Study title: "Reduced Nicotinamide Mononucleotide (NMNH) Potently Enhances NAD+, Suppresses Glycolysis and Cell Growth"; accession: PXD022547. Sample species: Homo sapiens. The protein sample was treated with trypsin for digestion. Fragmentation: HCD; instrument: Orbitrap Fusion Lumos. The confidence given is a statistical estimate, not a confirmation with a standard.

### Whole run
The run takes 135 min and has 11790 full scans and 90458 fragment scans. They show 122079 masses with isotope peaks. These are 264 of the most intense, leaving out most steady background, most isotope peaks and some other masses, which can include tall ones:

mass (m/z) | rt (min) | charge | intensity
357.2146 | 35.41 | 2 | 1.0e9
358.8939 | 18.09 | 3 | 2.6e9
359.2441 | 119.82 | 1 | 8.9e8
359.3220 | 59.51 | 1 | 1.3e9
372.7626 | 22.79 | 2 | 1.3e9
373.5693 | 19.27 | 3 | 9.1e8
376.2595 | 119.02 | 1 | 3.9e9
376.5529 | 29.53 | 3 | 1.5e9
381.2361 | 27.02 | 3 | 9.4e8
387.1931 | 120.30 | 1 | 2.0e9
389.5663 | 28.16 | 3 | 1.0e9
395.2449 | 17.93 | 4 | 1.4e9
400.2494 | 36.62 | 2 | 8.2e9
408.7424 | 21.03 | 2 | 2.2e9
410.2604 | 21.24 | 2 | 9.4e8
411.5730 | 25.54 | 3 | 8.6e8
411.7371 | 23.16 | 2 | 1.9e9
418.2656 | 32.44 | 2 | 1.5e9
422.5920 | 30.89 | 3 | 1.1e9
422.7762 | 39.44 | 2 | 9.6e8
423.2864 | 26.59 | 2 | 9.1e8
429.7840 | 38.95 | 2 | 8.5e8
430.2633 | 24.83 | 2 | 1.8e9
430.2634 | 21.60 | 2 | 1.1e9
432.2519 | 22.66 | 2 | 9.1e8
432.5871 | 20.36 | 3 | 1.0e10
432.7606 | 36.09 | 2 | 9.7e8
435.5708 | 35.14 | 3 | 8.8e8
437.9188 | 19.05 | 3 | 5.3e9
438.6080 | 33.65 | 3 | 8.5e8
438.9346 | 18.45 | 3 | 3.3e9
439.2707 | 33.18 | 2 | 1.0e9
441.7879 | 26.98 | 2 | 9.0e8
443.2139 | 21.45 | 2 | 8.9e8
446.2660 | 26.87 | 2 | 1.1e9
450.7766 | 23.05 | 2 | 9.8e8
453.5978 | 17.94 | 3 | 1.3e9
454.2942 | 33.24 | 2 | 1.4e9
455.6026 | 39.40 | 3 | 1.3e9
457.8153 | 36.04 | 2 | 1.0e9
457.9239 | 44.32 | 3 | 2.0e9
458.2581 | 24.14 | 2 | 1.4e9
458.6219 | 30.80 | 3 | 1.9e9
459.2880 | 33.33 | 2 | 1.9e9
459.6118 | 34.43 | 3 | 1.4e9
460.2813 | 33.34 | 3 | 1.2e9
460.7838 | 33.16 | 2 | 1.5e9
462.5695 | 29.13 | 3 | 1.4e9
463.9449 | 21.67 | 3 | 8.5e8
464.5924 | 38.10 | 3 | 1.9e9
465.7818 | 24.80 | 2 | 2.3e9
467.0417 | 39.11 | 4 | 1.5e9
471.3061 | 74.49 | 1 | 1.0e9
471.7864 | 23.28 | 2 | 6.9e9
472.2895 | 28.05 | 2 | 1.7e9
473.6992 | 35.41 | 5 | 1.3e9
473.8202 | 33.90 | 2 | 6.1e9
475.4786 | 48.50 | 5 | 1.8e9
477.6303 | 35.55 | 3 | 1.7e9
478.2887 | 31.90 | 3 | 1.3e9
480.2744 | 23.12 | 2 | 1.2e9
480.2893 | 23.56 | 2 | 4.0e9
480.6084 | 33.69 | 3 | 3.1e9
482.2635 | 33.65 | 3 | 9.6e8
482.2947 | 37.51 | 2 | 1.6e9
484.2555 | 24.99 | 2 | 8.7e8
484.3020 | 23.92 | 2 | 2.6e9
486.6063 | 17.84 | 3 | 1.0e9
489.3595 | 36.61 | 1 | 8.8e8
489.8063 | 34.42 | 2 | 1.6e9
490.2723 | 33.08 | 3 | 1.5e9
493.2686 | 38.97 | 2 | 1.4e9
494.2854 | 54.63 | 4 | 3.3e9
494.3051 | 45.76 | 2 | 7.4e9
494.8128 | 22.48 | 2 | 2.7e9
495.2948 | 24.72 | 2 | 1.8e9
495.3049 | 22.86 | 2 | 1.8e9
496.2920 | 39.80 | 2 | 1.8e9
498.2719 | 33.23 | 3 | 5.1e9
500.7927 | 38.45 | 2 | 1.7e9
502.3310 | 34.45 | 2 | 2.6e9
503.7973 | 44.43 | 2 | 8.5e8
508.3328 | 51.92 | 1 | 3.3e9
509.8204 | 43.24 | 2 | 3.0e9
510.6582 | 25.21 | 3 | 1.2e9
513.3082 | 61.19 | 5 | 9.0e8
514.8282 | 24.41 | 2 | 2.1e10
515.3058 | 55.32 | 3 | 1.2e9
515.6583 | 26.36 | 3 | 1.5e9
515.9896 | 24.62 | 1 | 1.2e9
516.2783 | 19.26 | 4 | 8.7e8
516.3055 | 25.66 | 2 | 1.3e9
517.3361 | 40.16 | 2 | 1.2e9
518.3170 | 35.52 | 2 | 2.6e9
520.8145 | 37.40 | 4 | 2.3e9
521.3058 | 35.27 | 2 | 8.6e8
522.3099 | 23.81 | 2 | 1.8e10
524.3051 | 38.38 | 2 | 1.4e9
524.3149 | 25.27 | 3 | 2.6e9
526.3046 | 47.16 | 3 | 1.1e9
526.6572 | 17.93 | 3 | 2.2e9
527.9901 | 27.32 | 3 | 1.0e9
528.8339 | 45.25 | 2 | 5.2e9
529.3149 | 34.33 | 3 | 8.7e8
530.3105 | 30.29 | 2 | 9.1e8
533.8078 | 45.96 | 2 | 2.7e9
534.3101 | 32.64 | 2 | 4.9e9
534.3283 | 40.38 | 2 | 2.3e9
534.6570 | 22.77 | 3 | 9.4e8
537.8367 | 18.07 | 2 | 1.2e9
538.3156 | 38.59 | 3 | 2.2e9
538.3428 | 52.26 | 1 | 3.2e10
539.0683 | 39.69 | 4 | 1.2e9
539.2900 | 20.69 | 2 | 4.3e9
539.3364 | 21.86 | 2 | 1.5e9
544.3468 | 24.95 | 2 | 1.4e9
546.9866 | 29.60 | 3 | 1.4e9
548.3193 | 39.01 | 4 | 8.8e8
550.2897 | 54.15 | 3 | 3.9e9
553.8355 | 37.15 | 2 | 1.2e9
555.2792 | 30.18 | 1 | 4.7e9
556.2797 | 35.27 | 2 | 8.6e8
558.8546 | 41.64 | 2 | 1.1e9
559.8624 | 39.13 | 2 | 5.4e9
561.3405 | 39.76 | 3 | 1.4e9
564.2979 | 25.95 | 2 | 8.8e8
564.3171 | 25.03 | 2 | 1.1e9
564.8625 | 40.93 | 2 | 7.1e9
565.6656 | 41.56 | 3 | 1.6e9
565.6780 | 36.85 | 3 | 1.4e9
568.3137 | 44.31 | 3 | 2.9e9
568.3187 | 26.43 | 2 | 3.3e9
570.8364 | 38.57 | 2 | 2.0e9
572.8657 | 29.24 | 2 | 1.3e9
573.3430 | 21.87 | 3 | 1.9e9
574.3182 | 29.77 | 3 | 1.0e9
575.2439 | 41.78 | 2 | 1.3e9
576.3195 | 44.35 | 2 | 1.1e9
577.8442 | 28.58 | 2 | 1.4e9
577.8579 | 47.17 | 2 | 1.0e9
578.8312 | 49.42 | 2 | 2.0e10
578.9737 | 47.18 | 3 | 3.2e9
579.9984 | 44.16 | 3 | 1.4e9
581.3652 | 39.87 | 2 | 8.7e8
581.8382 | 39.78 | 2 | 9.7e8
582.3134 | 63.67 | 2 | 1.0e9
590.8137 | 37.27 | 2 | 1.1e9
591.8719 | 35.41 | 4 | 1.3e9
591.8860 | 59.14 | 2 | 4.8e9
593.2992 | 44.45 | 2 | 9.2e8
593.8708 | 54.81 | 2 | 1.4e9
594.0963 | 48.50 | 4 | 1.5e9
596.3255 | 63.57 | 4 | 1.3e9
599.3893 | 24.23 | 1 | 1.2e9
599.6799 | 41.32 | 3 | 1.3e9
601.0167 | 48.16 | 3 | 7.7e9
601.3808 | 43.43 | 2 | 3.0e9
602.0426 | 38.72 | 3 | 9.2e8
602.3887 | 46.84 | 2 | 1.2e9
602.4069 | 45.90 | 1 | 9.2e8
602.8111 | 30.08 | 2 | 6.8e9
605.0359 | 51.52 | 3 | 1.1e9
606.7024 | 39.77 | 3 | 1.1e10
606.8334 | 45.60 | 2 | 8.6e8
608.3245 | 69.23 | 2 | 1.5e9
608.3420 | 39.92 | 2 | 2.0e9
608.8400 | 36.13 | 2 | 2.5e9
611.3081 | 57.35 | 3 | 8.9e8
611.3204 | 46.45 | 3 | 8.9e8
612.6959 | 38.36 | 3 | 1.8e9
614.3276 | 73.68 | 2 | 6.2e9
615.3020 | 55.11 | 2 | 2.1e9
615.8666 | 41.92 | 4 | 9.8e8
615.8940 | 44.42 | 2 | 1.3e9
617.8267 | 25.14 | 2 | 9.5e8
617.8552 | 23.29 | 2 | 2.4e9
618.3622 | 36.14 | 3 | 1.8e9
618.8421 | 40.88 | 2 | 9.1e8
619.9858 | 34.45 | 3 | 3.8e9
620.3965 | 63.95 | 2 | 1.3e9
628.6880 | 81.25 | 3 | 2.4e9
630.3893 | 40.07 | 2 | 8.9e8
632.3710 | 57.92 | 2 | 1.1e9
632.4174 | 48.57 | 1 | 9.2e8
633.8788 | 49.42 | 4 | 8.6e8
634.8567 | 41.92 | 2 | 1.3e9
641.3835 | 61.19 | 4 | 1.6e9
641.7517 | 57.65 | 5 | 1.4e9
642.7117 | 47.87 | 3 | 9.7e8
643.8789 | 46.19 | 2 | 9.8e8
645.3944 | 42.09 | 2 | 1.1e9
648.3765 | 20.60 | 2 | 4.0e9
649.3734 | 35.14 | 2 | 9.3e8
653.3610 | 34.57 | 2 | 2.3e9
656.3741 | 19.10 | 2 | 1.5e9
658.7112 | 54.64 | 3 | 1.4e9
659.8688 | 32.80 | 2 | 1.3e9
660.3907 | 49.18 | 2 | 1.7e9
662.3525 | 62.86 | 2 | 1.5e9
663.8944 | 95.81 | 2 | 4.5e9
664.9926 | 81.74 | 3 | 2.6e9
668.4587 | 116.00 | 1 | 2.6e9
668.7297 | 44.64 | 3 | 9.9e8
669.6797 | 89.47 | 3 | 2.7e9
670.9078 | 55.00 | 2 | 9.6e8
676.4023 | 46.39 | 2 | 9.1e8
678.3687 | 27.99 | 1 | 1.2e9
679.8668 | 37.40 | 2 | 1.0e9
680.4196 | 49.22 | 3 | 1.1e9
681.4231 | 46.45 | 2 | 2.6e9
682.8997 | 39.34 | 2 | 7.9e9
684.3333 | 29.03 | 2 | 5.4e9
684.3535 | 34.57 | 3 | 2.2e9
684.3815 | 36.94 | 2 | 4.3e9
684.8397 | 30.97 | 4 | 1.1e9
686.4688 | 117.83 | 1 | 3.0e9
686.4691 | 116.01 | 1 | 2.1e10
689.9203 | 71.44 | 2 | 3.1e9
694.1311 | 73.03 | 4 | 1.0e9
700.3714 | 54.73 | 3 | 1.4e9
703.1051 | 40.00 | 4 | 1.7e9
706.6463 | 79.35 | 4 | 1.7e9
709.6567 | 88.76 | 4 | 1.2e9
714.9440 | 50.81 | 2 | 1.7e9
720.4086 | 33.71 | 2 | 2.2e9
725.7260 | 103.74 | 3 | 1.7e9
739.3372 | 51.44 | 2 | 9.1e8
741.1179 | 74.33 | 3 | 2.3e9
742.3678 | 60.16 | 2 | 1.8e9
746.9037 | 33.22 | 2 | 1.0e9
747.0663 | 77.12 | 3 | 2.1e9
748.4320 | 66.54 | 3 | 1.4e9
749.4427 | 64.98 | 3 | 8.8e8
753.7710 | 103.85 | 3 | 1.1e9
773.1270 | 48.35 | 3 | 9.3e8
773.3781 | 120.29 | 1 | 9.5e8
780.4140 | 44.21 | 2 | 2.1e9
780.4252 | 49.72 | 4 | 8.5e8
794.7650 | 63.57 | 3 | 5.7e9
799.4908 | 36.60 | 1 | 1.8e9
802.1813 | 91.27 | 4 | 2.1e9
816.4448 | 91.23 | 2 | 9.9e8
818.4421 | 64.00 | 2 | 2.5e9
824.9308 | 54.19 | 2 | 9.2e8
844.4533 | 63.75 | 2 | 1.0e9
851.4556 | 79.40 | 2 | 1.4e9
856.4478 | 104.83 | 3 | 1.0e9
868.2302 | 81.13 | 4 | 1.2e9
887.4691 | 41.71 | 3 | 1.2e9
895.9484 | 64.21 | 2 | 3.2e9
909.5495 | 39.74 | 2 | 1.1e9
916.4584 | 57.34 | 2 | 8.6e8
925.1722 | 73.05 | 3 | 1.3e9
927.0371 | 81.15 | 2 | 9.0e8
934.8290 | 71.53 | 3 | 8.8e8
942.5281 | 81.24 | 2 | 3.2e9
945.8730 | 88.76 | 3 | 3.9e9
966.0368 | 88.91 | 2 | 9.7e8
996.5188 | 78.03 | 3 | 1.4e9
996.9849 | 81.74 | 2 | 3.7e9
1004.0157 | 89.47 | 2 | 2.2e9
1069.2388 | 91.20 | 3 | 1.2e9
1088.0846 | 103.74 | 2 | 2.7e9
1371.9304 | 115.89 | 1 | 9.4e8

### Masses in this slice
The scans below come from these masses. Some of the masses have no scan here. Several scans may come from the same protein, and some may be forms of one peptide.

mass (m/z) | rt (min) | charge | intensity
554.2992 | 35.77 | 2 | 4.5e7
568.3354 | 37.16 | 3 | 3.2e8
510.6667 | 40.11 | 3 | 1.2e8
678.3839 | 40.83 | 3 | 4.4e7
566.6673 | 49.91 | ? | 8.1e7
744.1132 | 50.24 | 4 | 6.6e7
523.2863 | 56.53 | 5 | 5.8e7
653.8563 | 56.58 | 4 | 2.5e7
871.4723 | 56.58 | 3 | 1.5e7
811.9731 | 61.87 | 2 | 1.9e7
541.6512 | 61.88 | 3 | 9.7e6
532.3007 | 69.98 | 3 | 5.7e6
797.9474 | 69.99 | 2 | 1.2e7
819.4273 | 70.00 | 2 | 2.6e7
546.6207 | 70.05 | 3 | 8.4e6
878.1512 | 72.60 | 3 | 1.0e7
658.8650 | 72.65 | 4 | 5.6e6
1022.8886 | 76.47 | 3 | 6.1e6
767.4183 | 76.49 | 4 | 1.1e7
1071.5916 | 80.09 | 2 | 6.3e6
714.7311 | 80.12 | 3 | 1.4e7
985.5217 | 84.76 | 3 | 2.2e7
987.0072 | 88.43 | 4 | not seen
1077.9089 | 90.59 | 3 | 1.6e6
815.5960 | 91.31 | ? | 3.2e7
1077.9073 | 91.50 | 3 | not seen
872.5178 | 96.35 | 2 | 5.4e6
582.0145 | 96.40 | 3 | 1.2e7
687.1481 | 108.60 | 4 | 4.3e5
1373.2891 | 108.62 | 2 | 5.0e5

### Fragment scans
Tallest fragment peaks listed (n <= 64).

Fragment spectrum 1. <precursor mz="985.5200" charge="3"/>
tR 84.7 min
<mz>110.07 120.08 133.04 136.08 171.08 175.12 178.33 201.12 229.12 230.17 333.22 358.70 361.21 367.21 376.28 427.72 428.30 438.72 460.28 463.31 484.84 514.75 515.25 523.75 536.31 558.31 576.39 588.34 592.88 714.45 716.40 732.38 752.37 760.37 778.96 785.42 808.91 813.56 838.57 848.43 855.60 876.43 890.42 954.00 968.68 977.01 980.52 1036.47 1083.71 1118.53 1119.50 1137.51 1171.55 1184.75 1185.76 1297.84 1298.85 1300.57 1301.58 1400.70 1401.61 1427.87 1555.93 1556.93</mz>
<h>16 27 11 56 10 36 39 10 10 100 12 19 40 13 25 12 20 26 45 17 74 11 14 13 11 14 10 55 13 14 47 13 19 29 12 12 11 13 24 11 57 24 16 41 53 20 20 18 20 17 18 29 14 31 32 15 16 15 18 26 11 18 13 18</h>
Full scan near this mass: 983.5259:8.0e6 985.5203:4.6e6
Putative IDs:
  [+229.1629]-MVQQC[+57.0215]C[+57.0215]TYVEEITDLPIK[+229.1629]LR (99%)
Fragment assignments: imm C(cam) 133.04; imm Y 136.08; y1 175.12; internal VE-CO 201.12; internal VE 229.12; tag ion 230.17; a1 333.22; b1 361.21; y5²⁺ 428.30; b2 460.28; y6²⁺ 484.84; b3 588.34; y8²⁺ 592.88; b4 716.40; y5-NH3 838.57; a5 848.43; y5 855.60; b5 876.43; y6 968.68; b6 1036.47; y7 1083.71; b7-H2O 1119.50; b7 1137.51; y8 1184.75; y8 iso1 1185.76; y9 1297.84; y9 iso1 1298.85; b8 1300.57; b8 iso1 1301.58; y11 1555.93; y11 iso1 1556.93

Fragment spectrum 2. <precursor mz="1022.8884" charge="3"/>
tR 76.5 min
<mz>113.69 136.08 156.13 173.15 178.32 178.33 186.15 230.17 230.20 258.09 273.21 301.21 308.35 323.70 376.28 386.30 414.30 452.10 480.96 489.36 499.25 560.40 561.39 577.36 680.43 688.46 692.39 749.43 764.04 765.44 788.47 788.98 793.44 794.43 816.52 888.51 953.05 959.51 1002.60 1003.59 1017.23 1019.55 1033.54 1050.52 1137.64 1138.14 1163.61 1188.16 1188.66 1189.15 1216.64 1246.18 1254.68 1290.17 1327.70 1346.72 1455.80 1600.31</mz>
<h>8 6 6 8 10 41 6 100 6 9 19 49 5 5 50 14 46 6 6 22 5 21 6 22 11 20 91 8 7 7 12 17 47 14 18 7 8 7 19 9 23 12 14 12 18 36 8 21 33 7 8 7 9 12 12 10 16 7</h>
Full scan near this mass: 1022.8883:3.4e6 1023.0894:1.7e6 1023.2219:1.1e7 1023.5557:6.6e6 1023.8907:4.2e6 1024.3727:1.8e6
Putative IDs:
  [+229.1629]-AIYDTPC[+57.0215]IQAESEK[+229.1629]WQQALK[+229.1629] (99%)
Fragment assignments: imm Y 136.08; tag ion 230.17; internal PC[+57.0215] 258.09; a1 273.21; b1 301.21; y1 376.28; a2 386.30; b2 414.30; y2 489.36; y3 560.40; b3 577.36; y7²⁺ 680.43; y4 688.46; b4 692.39; a5 765.44; y9²⁺ 788.47; y9²⁺ iso1 788.98; b5 793.44; y5 816.52; y11²⁺ 888.51; y6 1002.60; precursor-NH3³⁺ 1017.23; b7 1050.52; y15²⁺ 1137.64; y15²⁺ iso1 1138.14; b8 1163.61; y16²⁺ 1188.16; y16²⁺ iso1 1188.66

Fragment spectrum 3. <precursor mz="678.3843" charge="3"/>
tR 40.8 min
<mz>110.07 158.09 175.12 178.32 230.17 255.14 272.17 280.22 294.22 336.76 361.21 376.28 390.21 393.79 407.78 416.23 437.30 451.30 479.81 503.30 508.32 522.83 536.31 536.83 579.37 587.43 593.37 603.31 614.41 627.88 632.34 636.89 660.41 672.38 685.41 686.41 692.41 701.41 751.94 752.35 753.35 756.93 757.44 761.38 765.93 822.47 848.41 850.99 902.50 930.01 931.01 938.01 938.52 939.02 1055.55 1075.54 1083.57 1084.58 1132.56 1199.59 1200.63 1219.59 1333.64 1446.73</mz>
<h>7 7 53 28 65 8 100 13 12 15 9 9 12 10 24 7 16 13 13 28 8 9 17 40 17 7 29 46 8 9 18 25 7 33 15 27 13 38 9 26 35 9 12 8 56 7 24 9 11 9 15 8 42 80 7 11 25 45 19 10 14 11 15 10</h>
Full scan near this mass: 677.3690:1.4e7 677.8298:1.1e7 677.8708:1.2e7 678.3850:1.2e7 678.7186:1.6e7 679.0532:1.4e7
Putative IDs:
  [+229.1629]-K[+229.1629]LNSGGGLSEELGSAR (99%)
Fragment assignments: y1-NH3 158.09; y1 175.12; tag ion 230.17; b1²⁺ 294.22; y4 390.21; b3²⁺ 407.78; b4²⁺ 451.30; b5²⁺ 479.81; y5 503.30; b6²⁺ 508.32; b7²⁺ 536.83; b1 587.43; b8²⁺ 593.37; b9-H2O²⁺ 627.88; y6 632.34; b9²⁺ 636.89; precursor-H2O³⁺ 672.38; b10-H2O²⁺ 692.41; b10²⁺ 701.41; b11-H2O²⁺ 756.93; y7 761.38; b11²⁺ 765.93; b12²⁺ 822.47; y8 848.41; b13²⁺ 850.99; y11 1075.54; y12 1132.56; y13 1219.59; y14 1333.64; y15 1446.73

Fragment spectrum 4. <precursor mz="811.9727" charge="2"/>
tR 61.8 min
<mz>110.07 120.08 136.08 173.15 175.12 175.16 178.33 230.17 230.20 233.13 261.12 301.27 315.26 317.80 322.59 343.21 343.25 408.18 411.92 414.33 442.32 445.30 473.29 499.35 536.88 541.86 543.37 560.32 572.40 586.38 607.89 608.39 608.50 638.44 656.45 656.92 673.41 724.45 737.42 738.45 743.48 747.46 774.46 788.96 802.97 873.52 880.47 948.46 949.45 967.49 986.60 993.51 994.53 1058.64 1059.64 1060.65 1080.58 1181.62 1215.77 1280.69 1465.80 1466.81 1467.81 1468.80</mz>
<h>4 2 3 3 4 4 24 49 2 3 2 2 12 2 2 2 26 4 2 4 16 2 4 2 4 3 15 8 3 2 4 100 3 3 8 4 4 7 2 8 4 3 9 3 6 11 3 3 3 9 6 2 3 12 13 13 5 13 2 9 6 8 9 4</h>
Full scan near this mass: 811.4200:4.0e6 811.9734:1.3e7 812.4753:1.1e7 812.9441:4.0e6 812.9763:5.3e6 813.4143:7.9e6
Putative IDs:
  [+229.1629]-LVTISK[+229.1629]DPYE (99%)
Fragment assignments: imm Y 136.08; tag ion 230.17; internal PY-CO 233.13; internal PY 261.12; a1 315.26; b1 343.25; y3 408.18; a2 414.33; b2 442.32; internal SK[+229.1629] 445.30; b6-H2O²⁺ 541.86; b3 543.37; internal SK[+229.1629]D 560.32; b7²⁺ 608.39; b4-H2O 638.44; b4 656.45; b8²⁺ 656.92; internal ISK[+229.1629]D 673.41; b9²⁺ 738.45; b5 743.48; precursor-H2O²⁺ 802.97; y5 880.47; y6 967.49; y7 1080.58; y8 1181.62; b7 1215.77; y9 1280.69

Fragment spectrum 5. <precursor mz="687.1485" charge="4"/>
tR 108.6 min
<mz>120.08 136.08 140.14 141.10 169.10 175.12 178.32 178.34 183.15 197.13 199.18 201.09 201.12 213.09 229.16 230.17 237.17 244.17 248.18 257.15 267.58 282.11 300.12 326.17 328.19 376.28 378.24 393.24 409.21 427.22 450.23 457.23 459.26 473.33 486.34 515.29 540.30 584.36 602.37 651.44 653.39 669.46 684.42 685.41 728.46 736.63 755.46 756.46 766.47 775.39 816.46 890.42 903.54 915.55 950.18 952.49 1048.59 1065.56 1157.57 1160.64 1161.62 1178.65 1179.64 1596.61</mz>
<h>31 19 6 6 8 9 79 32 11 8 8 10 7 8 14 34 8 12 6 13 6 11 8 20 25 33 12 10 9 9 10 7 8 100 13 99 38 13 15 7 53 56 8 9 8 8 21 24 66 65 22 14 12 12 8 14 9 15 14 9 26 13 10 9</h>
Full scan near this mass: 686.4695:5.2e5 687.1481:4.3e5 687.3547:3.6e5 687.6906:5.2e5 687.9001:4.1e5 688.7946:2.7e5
Putative IDs:
  [+229.1629]-YFILPDSLPLDTLLVDVEPK[+229.1629] (99%)
Fragment assignments: imm F 120.08; imm Y 136.08; tag ion 230.17; y2²⁺ 237.17; internal PDS-H2O 282.11; internal PDS 300.12; internal LPD 326.17; internal LVD 328.19; y1 376.28; internal PLDT 427.22; y2 473.33; b2 540.30; y3-H2O 584.36; y3 602.37; b3 653.39; b4 766.47; y5 816.46; b8-H2O 1160.64

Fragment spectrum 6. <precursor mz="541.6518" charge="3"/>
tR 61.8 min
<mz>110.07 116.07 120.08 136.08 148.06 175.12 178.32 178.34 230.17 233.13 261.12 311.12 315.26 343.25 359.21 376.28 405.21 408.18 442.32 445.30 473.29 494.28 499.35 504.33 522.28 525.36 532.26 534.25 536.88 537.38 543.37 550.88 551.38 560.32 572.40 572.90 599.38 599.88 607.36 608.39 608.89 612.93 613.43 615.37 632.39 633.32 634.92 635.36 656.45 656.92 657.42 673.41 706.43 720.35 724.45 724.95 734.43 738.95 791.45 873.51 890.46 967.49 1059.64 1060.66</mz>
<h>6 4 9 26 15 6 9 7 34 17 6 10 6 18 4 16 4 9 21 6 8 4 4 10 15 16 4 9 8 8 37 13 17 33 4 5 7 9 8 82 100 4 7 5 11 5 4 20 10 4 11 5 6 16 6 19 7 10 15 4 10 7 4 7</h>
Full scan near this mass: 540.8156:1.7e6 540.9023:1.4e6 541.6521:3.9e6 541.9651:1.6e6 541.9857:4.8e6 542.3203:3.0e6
Same neutral mass as scan 4, in a different charge state and at about the same time. Recurring here: that scan's b1, b2, b3, b4, b7²⁺, b8²⁺, y3 and y6.
Putative IDs:
  [+229.1629]-LVTISK[+229.1629]DPYE (99%)
Fragment assignments: imm Y 136.08; y1 148.06; tag ion 230.17; y2 311.12; a1 315.26; b1 343.25; y3 408.18; b2 442.32; b3-H2O 525.36; b3 543.37; b6²⁺ 550.88; b6²⁺ iso1 551.38; internal SK[+229.1629]D 560.32; b7-H2O²⁺ 599.38; b7-H2O²⁺ iso1 599.88; b7²⁺ 608.39; b7²⁺ iso1 608.89; b4 656.45; b8²⁺ 656.92; internal ISK[+229.1629]D 673.41; y6 967.49

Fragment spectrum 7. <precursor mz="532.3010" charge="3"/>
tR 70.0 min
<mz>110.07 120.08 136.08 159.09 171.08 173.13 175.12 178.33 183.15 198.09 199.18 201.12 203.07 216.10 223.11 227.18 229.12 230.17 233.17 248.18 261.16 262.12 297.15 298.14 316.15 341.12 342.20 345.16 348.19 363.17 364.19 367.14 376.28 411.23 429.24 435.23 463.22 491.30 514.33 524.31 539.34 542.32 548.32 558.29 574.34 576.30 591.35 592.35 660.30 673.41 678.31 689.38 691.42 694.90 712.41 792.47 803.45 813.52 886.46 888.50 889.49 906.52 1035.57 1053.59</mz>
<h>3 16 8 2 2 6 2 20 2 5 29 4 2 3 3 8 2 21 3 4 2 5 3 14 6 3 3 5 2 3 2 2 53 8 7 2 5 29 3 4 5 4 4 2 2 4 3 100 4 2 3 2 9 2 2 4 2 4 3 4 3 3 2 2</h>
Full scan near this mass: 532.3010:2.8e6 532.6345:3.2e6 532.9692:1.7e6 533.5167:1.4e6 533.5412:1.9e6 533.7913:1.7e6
Putative IDs:
  IIDSLFNTVTDK[+229.1629] (99%)
Fragment assignments: imm F 120.08; internal SL-CO 173.13; internal NT-H2O 198.09; a2 199.18; internal SL 201.12; internal DS 203.07; internal NT 216.10; b2 227.18; internal ID 229.12; tag ion 230.17; internal LF-CO 233.17; internal LF 261.16; internal FN 262.12; internal IDS-H2O 298.14; internal IDS 316.15; b3 342.20; internal FNT-H2O 345.16; internal SLF 348.19; internal FNT 363.17; y1 376.28; b4-H2O 411.23; b4 429.24; internal DSLF 463.22; y2 491.30; a5 514.33; b5-H2O 524.31; b5 542.32; y3-H2O 574.34; y3 592.35; y4-H2O 673.41; b6 689.38; y4 691.42; y5 792.47; b8-H2O 886.46; y6-H2O 888.50; y6-NH3 889.49; y6 906.52; y7-H2O 1035.57

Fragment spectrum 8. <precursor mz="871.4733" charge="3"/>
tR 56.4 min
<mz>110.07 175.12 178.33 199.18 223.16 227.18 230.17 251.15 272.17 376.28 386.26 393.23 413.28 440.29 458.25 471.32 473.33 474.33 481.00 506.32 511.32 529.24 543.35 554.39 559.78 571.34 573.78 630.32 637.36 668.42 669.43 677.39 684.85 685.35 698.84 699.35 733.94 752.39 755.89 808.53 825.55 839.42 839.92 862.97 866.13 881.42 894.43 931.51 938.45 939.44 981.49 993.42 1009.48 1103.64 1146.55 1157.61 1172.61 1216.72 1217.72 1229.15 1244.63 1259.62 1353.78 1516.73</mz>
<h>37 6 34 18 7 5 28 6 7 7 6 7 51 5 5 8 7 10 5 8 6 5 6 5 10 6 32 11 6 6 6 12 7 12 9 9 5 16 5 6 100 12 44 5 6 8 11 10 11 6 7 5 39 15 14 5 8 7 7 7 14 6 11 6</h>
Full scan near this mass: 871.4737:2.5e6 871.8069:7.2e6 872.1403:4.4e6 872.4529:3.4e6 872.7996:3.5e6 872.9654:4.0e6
Putative IDs:
  [+229.1629]-YLMDEGAHLHIYDPK[+229.1629]VPR (99%)
Fragment assignments: imm H 110.07; y1 175.12; internal HL-CO 223.16; tag ion 230.17; internal HL 251.15; y2 272.17; b1 393.23; y5²⁺ 413.28; b2 506.32; internal PK[+229.1629]V 554.39; b8²⁺ 573.78; b9²⁺ 630.32; b3 637.36; y9²⁺ 677.39; b10²⁺ 698.84; y10²⁺ 733.94; b4 752.39; y5-NH3 808.53; y5 825.55; b5 881.42; b13²⁺ 894.43; b6 938.45; a7 981.49; b7 1009.48; y7 1103.64; b8 1146.55; y8 1216.72; y8 iso1 1217.72; b9 1259.62; y9 1353.78

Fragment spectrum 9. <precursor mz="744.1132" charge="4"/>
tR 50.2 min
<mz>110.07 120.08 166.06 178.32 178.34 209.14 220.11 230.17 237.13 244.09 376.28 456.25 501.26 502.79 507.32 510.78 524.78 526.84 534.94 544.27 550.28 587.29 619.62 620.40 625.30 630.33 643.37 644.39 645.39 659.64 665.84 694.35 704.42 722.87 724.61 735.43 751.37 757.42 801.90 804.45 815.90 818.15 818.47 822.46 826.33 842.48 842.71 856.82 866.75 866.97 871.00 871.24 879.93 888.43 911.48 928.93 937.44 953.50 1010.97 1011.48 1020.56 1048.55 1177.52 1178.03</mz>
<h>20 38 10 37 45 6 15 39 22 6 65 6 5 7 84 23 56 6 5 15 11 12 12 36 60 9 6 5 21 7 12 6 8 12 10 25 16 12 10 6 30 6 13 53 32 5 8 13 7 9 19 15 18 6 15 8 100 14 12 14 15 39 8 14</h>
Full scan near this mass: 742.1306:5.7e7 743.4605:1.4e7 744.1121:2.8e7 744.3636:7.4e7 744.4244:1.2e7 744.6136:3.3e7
Putative IDs:
  [+229.1629]-RQENPGHPGGAGGGEQDFMSDLMK[+229.1629] (99%)
Fragment assignments: imm H 110.07; imm F 120.08; tag ion 230.17; internal EN 244.09; y1 376.28; b6²⁺ 456.25; y2 507.32; b7²⁺ 524.78; b15³⁺ 544.27; y3 620.40; b17³⁺ 625.30; b10²⁺ 630.33; b3 643.37; b11²⁺ 665.84; b12²⁺ 694.35; b13²⁺ 722.87; y4 735.43; b14²⁺ 751.37; b4 757.42; y5-H2O 804.45; b15²⁺ 815.90; y5 822.46; b16²⁺ 879.93; b6 911.48; b17-NH3²⁺ 928.93; b17²⁺ 937.44; y6 953.50; b18²⁺ 1010.97; a7 1020.56; b7 1048.55; b21²⁺ 1177.52; b21²⁺ iso1 1178.03

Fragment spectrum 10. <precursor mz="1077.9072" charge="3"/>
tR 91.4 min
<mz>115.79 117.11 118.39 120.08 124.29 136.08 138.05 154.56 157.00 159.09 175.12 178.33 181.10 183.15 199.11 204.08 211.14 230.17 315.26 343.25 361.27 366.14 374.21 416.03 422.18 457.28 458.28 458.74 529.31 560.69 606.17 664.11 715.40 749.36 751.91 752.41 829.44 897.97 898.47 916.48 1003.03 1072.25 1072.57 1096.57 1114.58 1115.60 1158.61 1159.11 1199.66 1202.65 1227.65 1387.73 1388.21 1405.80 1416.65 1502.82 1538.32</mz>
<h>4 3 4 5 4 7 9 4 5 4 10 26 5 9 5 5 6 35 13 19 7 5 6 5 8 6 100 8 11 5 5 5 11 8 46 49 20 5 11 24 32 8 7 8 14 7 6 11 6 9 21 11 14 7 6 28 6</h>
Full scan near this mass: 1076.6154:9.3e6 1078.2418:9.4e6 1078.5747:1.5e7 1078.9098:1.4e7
Putative IDs:
  [+229.1629]-IN[+0.9840]AWNSPTLPIYEPGLK[+229.1629]EVVESC[+57.0215]R (99%)
Fragment assignments: imm Y 136.08; imm W 159.09; y1 175.12; internal PT-H2O 181.10; internal LP-CO 183.15; internal PT 199.11; internal LP 211.14; tag ion 230.17; a1 315.26; b1 343.25; internal PIY 374.21; y3 422.18; b2 458.28; b3 529.31; b4 715.40; y6 749.36; y11²⁺ 751.91; y11²⁺ iso1 752.41; b5 829.44; y13²⁺ 897.97; b6-H2O 898.47; b6 916.48; y15²⁺ 1003.03; precursor-NH3³⁺ 1072.25; b8-H2O 1096.57; b8 1114.58; y18²⁺ 1158.61; y18²⁺ iso1 1159.11; a9 1199.66; b9 1227.65; y22²⁺ 1387.73; y11 1502.82

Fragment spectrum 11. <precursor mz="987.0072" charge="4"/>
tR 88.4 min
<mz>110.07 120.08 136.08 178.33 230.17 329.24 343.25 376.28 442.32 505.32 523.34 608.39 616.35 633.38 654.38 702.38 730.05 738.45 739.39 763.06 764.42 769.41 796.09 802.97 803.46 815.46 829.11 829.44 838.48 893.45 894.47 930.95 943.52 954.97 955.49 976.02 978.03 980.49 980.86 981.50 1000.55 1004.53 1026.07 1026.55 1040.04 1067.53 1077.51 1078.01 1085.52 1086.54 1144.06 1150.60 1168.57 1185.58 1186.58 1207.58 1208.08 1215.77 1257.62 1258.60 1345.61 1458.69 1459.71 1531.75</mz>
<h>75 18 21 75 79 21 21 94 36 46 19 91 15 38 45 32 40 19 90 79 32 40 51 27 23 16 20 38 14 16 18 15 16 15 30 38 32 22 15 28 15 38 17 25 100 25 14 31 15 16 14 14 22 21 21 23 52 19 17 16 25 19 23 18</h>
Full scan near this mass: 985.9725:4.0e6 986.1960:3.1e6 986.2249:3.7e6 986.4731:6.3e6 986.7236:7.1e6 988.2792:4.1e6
Putative IDs:
  [+229.1629]-LVTISK[+229.1629]DPYEAC[+57.0215]DGAHAVVIC[+57.0215]TEWDMFK[+229.1629] with an M+2 precursor (99%)
Fragment assignments: imm H 110.07; imm F 120.08; imm Y 136.08; tag ion 230.17; b1 343.25; y1 376.28; b2 442.32; y2 523.34; b7²⁺ 608.39; y3 654.38; b9²⁺ 738.45; b16³⁺ 739.39; b17³⁺ 763.06; y4 769.41; b18³⁺ 796.09; b10²⁺ 802.97; b19³⁺ 829.11; b19³⁺ iso1 829.44; b11²⁺ 838.48; y5 955.49; b13²⁺ 976.02; b14²⁺ 1004.53; b15²⁺ 1040.04; y7 1185.58; y7 iso1 1186.58; b7 1215.77; y8 1345.61; y9 1458.69; y9 iso1 1459.71

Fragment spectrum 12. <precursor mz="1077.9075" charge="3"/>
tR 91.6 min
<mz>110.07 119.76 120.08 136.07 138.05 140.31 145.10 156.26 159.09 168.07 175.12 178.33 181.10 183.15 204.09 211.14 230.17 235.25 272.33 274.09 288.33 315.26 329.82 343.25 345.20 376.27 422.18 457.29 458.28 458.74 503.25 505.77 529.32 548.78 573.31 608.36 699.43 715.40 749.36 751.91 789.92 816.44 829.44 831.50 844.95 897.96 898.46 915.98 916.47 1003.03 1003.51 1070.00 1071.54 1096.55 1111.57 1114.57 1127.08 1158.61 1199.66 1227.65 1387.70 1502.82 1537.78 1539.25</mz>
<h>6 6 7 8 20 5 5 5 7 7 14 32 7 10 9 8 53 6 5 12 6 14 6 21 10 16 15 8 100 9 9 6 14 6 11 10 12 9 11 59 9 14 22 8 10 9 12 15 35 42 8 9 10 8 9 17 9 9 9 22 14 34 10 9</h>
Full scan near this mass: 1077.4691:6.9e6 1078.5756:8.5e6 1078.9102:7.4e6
The same precursor as scan 10 and at about the same time. The peaks in common include that scan's y1, y3, y6, y11, y11²⁺, y13²⁺, y15²⁺ and y18²⁺.
Putative IDs:
  [+229.1629]-IN[+0.9840]AWNSPTLPIYEPGLK[+229.1629]EVVESC[+57.0215]R (99%)
Fragment assignments: imm Y 136.07; imm W 159.09; y1 175.12; internal LP-CO 183.15; internal LP 211.14; tag ion 230.17; a1 315.26; b1 343.25; y3 422.18; b2 458.28; internal PIYE 503.25; b3 529.32; b4 715.40; y6 749.36; y11²⁺ 751.91; y12²⁺ 816.44; b5 829.44; y13²⁺ 897.96; b6-H2O 898.46; b6 916.47; y15²⁺ 1003.03; b8-H2O 1096.55; b8 1114.57; y18²⁺ 1158.61; a9 1199.66; b9 1227.65; y22²⁺ 1387.70; y11 1502.82

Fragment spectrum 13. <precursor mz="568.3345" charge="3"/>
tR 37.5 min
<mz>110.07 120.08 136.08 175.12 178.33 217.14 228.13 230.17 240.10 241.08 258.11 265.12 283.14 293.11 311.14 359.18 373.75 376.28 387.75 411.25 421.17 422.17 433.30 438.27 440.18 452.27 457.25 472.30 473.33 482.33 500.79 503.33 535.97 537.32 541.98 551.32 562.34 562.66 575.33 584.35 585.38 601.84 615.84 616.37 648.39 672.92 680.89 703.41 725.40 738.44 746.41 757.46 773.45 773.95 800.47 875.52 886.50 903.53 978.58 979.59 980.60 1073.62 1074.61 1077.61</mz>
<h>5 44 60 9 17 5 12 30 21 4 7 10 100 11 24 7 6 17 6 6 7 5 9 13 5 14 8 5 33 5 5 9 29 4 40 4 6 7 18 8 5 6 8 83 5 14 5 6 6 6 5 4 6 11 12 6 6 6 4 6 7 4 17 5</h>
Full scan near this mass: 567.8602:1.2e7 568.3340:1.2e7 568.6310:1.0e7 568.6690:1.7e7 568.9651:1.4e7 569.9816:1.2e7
Putative IDs:
  [+229.1629]-RIFQEPTEPK[+229.1629] (99%)
Fragment assignments: imm F 120.08; tag ion 230.17; y1 376.28; b4²⁺ 387.75; b5²⁺ 452.27; y2 473.33; b2-NH3 482.33; b6²⁺ 500.79; b7²⁺ 551.32; precursor-H2O³⁺ 562.34; precursor-NH3³⁺ 562.66; b8²⁺ 615.84; y4 703.41; b4-NH3 757.46; y5 800.47; b5-NH3 886.50; b5 903.53

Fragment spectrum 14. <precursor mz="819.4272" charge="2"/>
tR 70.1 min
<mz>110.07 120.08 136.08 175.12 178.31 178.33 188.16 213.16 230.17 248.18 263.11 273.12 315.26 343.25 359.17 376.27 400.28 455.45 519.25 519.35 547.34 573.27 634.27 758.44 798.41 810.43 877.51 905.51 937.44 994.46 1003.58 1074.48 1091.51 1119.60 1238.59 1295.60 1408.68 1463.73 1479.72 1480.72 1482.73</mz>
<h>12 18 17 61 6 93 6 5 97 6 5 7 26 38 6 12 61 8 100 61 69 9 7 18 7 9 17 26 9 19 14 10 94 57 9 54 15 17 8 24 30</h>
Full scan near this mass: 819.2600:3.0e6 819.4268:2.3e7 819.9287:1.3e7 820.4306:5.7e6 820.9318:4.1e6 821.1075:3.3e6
Putative IDs:
  [+229.1629]-LGFPGGFVDTQDR (99%)
Fragment assignments: imm F 120.08; y1 175.12; tag ion 230.17; y2-NH3 273.12; a1 315.26; b1 343.25; internal GFPG 359.17; b2 400.28; y4 519.25; a3 519.35; b3 547.34; internal PGGFVD 573.27; y5 634.27; b6 758.44; precursor-H2O²⁺ 810.43; a7 877.51; b7 905.51; y8 937.44; y9 994.46; y10-NH3 1074.48; y10 1091.51; b9 1119.60; y11 1238.59; y12 1295.60; b12 1463.73

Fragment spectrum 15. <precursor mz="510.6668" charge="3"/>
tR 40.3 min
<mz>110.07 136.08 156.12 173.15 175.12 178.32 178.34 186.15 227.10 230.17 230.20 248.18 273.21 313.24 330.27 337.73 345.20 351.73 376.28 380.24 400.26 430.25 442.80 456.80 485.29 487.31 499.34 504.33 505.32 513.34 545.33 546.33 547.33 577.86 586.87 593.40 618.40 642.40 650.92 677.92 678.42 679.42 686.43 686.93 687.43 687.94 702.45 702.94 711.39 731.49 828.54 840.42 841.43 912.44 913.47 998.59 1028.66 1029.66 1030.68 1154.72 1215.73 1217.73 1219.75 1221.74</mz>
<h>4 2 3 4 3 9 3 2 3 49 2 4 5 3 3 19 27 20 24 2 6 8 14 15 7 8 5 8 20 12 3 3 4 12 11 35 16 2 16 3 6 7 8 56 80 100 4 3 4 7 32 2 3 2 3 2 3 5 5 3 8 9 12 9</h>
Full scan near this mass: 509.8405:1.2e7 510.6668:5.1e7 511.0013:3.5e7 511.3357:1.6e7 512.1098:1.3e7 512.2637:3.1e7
Putative IDs:
  [+229.1629]-DK[+229.1629]PLLEK[+229.1629] (60%)
  [+229.1629]-DK[+229.1629]LPLEK[+229.1629] (10%)
  another sequence or form (30%)
These differ by one swap of neighbours.
Fragment assignments (first sequence): tag ion 230.17; b1 345.20; b2²⁺ 351.73; y1 376.28; b3²⁺ 400.26; b4²⁺ 456.80; y2-H2O 487.31; b5-H2O²⁺ 504.33; y2 505.32; b5²⁺ 513.34; b6²⁺ 577.86; y6²⁺ 593.40; y3 618.40; y4 731.49; y5 828.54; b6 1154.72

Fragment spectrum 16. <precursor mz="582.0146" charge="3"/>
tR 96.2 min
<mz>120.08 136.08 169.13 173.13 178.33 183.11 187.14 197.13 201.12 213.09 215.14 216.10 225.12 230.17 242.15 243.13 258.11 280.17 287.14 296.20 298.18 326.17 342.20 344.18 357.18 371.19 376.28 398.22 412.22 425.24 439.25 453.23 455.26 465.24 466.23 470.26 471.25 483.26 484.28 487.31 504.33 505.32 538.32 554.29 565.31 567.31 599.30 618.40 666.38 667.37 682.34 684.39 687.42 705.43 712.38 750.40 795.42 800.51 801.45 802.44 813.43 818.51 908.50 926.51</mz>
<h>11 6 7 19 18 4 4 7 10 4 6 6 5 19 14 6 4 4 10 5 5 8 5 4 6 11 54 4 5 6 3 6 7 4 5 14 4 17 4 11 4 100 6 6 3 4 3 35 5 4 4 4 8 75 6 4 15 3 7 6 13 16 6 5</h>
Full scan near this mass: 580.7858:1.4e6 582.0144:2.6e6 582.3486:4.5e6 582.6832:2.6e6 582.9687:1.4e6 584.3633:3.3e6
Putative IDs:
  LQEVIETLLSLEK[+229.1629] (99%)
Fragment assignments: internal LS-CO 173.13; internal LS-H2O 183.11; internal TL-CO 187.14; internal TL-H2O 197.13; internal LS 201.12; internal TL 215.14; b2-NH3 225.12; tag ion 230.17; b2 242.15; internal IE 243.13; internal QE 258.11; internal IET-H2O 326.17; internal EVI 342.20; internal IET 344.18; internal QEV 357.18; b3 371.19; y1 376.28; b4-NH3 453.23; b4 470.26; y2-H2O 487.31; y2 505.32; y3 618.40; a6 684.39; y10²⁺ 687.42; y4 705.43; b6 712.38; b7-H2O 795.42; y5-H2O 800.51; b7 813.43; y5 818.51; b8-H2O 908.50; b8 926.51

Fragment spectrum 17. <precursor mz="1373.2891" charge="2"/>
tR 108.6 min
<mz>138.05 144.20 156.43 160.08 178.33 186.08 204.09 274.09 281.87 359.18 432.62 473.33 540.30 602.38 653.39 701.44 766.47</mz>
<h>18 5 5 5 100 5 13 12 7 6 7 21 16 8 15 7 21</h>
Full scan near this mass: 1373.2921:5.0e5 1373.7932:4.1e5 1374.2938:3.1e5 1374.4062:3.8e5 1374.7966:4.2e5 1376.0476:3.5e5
The same neutral mass as scan 5, at another charge and at about the same time. Shared peaks include that scan's b2, b4 and y2.
Putative IDs:
  [+229.1629]-YFILPDSLPLDTLLVDVEPK[+229.1629] (90%)
Fragment assignments: y2 473.33; b2 540.30; y4 701.44; b4 766.47

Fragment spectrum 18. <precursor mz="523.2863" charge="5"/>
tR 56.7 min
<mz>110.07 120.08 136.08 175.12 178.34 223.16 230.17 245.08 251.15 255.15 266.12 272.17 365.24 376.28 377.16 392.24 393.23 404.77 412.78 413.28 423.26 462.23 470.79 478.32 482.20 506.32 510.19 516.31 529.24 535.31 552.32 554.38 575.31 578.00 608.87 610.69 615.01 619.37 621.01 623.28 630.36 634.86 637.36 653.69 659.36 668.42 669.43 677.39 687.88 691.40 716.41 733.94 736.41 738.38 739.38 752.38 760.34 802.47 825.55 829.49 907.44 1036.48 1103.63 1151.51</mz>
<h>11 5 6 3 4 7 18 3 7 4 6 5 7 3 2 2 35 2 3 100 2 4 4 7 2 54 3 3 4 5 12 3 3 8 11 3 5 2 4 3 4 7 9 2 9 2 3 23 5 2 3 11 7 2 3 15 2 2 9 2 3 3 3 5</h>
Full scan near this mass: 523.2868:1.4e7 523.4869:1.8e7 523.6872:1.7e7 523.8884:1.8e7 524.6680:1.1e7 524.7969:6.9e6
The same neutral mass as scan 8, at another charge and at about the same time. Recurring here: that scan's b4, y1, y2, y5, y5²⁺, y7, y9²⁺ and y10²⁺.
Putative IDs:
  [+229.1629]-YLMDEGAHLHIYDPK[+229.1629]VPR (99%)
Fragment assignments: imm H 110.07; imm Y 136.08; y1 175.12; internal HL-CO 223.16; tag ion 230.17; internal DE 245.08; internal HL 251.15; y2-NH3 255.15; internal GAH 266.12; y2 272.17; a1 365.24; b1 393.23; y5-NH3²⁺ 404.77; y5²⁺ 413.28; y6²⁺ 470.79; a2 478.32; b2 506.32; internal HIYD 529.24; y11³⁺ 535.31; y7²⁺ 552.32; internal PK[+229.1629]V 554.38; y13³⁺ 578.00; y8²⁺ 608.87; y14³⁺ 621.01; b3 637.36; y15³⁺ 659.36; y9²⁺ 677.39; y10²⁺ 733.94; b4 752.38; y11²⁺ 802.47; y5 825.55; y7 1103.63
Probably co-isolated: [+229.1629]-GLGTGTLYIAESR [z=3] - y4 462.23; y5 575.31; b6 716.41; y6 738.38; b7 829.49

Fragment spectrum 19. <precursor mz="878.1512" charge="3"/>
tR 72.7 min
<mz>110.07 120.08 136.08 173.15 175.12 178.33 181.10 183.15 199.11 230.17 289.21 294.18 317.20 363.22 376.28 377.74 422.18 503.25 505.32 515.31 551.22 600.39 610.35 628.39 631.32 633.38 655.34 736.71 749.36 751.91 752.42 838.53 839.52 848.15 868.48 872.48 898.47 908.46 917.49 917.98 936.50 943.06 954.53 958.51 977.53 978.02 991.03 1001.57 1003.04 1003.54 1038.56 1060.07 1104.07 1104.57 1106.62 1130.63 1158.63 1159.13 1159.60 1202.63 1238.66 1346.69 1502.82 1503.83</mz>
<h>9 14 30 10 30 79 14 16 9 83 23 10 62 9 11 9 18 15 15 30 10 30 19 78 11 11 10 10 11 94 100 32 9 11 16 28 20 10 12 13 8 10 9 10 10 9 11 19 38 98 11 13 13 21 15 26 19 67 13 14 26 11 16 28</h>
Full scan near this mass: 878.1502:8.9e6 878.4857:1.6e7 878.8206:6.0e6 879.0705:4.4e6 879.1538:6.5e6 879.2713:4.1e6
Relative to scan 10, this peptide measures about 599.27 Da lighter. Recurring here: scan 10's y1, y3, y6, y11, y11²⁺, y15²⁺ and y18²⁺. Moved by the same mass: scan 10's b6 to 317.20 (b1 here), b8 to 515.31 (b3 here), b9 to 628.39 (b4 here).
Putative IDs:
  [+229.1629]-SPTLPIYEPGLK[+229.1629]EVVESC[+57.0215]R (98%)
Fragment assignments: imm Y 136.08; y1 175.12; tag ion 230.17; a1 289.21; b1 317.20; y3 422.18; internal PIYE 503.25; b3 515.31; y4 551.22; a4 600.39; b4 628.39; y6 749.36; y11²⁺ 751.91; y11²⁺ iso1 752.42; b6 838.53; precursor-NH3³⁺ 872.48; y15²⁺ 1003.04; b8 1130.63; y18²⁺ 1158.63; y11 1502.82; y11 iso1 1503.83

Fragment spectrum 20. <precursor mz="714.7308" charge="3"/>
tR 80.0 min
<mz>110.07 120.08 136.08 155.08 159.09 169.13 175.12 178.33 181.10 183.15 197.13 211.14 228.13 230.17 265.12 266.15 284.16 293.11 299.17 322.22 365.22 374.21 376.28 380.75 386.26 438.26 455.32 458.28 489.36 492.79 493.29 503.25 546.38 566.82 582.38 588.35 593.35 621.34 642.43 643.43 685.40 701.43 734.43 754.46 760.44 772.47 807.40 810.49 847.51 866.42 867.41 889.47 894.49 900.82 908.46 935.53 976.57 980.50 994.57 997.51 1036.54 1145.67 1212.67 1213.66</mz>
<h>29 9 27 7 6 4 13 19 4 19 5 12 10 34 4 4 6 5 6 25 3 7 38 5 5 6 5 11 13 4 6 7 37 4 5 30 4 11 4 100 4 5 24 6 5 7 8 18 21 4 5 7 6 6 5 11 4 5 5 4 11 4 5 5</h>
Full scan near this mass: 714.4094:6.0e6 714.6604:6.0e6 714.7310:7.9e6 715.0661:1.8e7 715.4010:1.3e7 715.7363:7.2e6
Putative IDs:
  INAWNSPTLPIYEPGLK[+229.1629] (99%)
Fragment assignments: imm Y 136.08; internal PG 155.08; imm W 159.09; internal LP-CO 183.15; internal LP 211.14; b2 228.13; tag ion 230.17; internal YE-CO 265.12; internal YE 293.11; b3 299.17; y4²⁺ 322.22; internal PIY 374.21; y1 376.28; y2 489.36; internal PIYE 503.25; y3 546.38; y4 643.43; y5-H2O 754.46; y5 772.47; b8-H2O 866.42; y6 935.53; b9 997.51; y8 1145.67

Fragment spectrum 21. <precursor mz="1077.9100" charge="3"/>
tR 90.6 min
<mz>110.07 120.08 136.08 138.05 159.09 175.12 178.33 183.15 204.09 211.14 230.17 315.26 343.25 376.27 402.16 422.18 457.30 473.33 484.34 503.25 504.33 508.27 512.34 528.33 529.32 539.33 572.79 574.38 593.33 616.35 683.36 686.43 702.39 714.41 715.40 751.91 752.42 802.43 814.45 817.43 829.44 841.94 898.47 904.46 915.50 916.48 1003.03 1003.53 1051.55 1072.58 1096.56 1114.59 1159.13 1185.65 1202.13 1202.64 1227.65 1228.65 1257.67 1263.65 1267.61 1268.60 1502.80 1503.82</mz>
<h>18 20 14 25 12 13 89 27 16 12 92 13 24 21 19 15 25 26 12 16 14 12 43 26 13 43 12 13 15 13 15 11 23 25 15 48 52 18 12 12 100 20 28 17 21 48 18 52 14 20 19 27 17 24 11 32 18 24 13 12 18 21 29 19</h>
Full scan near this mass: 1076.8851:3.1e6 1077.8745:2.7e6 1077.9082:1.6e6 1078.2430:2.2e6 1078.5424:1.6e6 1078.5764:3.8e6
Same precursor as scan 12. A modification may sit on another residue here, which would move the fragments between the two sites. Shared peaks include that scan's b5, b6, b9, y1, y3, y11, y11²⁺ and y15²⁺.
Putative IDs:
  [+229.1629]-INAWN[+0.9840]SPTLPIYEPGLK[+229.1629]EVVESC[+57.0215]R (90%)
Fragment assignments: imm Y 136.08; imm W 159.09; y1 175.12; tag ion 230.17; a1 315.26; b1 343.25; y3 422.18; b2 457.30; b3 528.33; b4 714.41; y11²⁺ 751.91; y11²⁺ iso1 752.42; b5 829.44; b6-H2O 898.47; b6 916.48; y15²⁺ 1003.03; b8-H2O 1096.56; y19²⁺ 1202.13; b9 1227.65; b9 iso1 1228.65; y11 1502.80

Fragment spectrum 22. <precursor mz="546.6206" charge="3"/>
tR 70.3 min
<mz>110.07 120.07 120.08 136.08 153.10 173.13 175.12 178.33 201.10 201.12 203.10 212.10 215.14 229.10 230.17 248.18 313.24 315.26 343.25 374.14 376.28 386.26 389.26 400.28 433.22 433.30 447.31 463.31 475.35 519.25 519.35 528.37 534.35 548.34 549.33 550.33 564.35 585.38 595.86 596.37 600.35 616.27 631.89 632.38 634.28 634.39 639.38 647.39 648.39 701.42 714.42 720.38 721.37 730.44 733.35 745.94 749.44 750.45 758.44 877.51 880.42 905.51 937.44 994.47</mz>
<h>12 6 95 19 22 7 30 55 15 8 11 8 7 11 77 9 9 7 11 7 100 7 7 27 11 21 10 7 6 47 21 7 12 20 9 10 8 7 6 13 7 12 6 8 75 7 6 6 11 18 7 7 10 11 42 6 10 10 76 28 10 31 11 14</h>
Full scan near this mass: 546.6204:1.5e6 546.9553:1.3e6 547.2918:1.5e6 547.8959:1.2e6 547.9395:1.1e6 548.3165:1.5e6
Same neutral mass as scan 14, in a different charge state and at about the same time. Shared peaks include scan 14's b2, b6, b7, y1, y4, y5, y8 and y9.
Putative IDs:
  [+229.1629]-LGFPGGFVDTQDR (99%)
Fragment assignments: imm F 120.08; y1 175.12; internal PGG 212.10; tag ion 230.17; a1 315.26; b1 343.25; b2 400.28; y4 519.25; a3 519.35; y5-H2O 616.27; y5 634.28; b5 701.42; y6 733.35; b6 758.44; a7 877.51; y7 880.42; b7 905.51; y8 937.44; y9 994.47

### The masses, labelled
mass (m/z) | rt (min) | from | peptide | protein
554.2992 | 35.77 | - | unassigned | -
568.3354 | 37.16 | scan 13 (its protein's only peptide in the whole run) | [+229.1629]-RIFQEPTEPK[+229.1629] | RRM2 (rests on one peptide)
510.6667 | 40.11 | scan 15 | [+229.1629]-DK[+229.1629]PLLEK[+229.1629] (uncertain) | -
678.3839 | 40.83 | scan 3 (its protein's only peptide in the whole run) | [+229.1629]-K[+229.1629]LNSGGGLSEELGSAR | EHMT2 (rests on one peptide)
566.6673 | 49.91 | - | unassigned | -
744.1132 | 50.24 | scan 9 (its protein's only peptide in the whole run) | [+229.1629]-RQENPGHPGGAGGGEQDFMSDLMK[+229.1629] | APBB1IP (rests on one peptide)
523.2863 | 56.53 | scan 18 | [+229.1629]-YLMDEGAHLHIYDPK[+229.1629]VPR | UGDH
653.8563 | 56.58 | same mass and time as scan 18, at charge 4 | [+229.1629]-YLMDEGAHLHIYDPK[+229.1629]VPR | UGDH
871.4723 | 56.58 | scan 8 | [+229.1629]-YLMDEGAHLHIYDPK[+229.1629]VPR | UGDH
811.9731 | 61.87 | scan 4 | [+229.1629]-LVTISK[+229.1629]DPYE | UGDH
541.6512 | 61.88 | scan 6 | [+229.1629]-LVTISK[+229.1629]DPYE | UGDH
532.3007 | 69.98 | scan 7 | IIDSLFNTVTDK[+229.1629] | UGDH
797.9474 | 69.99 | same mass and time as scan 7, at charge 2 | IIDSLFNTVTDK[+229.1629] | UGDH
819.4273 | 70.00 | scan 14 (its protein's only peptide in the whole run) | [+229.1629]-LGFPGGFVDTQDR | NUDT16 (rests on one peptide)
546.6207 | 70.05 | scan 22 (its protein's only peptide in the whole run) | [+229.1629]-LGFPGGFVDTQDR | NUDT16 (rests on one peptide)
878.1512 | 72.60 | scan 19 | [+229.1629]-SPTLPIYEPGLK[+229.1629]EVVESC[+57.0215]R | UGDH
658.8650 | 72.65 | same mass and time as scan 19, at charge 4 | [+229.1629]-SPTLPIYEPGLK[+229.1629]EVVESC[+57.0215]R | UGDH
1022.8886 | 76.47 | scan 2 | [+229.1629]-AIYDTPC[+57.0215]IQAESEK[+229.1629]WQQALK[+229.1629] | PSMD12
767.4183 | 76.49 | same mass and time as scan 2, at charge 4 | [+229.1629]-AIYDTPC[+57.0215]IQAESEK[+229.1629]WQQALK[+229.1629] | PSMD12
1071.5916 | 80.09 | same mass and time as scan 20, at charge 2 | INAWNSPTLPIYEPGLK[+229.1629] | UGDH
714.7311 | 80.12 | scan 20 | INAWNSPTLPIYEPGLK[+229.1629] | UGDH
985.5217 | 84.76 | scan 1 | [+229.1629]-MVQQC[+57.0215]C[+57.0215]TYVEEITDLPIK[+229.1629]LR | PSMD12
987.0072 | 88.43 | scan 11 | [+229.1629]-LVTISK[+229.1629]DPYEAC[+57.0215]DGAHAVVIC[+57.0215]TEWDMFK[+229.1629] with an M+2 precursor | UGDH
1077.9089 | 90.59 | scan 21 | [+229.1629]-INAWN[+0.9840]SPTLPIYEPGLK[+229.1629]EVVESC[+57.0215]R | UGDH
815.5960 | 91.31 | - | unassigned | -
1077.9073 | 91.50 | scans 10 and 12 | [+229.1629]-IN[+0.9840]AWNSPTLPIYEPGLK[+229.1629]EVVESC[+57.0215]R | UGDH
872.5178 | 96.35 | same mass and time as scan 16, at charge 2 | LQEVIETLLSLEK[+229.1629] | PSMD12
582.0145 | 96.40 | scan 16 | LQEVIETLLSLEK[+229.1629] | PSMD12
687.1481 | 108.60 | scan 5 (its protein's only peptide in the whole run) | [+229.1629]-YFILPDSLPLDTLLVDVEPK[+229.1629] | SNRPD1 (rests on one peptide)
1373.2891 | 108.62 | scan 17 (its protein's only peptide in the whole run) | [+229.1629]-YFILPDSLPLDTLLVDVEPK[+229.1629] | SNRPD1 (rests on one peptide)

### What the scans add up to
- Scans 1, 2 and 16: 3 peptides of 26S proteasome non-ATPase regulatory subunit 12 (PSMD12, O00232). These scans cover residues 40-52, 104-123 and 249-268 of its 456 residues.
- Scans 4, 6, 7, 8, 10, 11, 12, 18, 19, 20 and 21: 7 peptides of UDP-glucose 6-dehydrogenase (UGDH, O60701). These scans cover residues 42-65, 318-329, 356-373 and 394-421 of its 494 residues.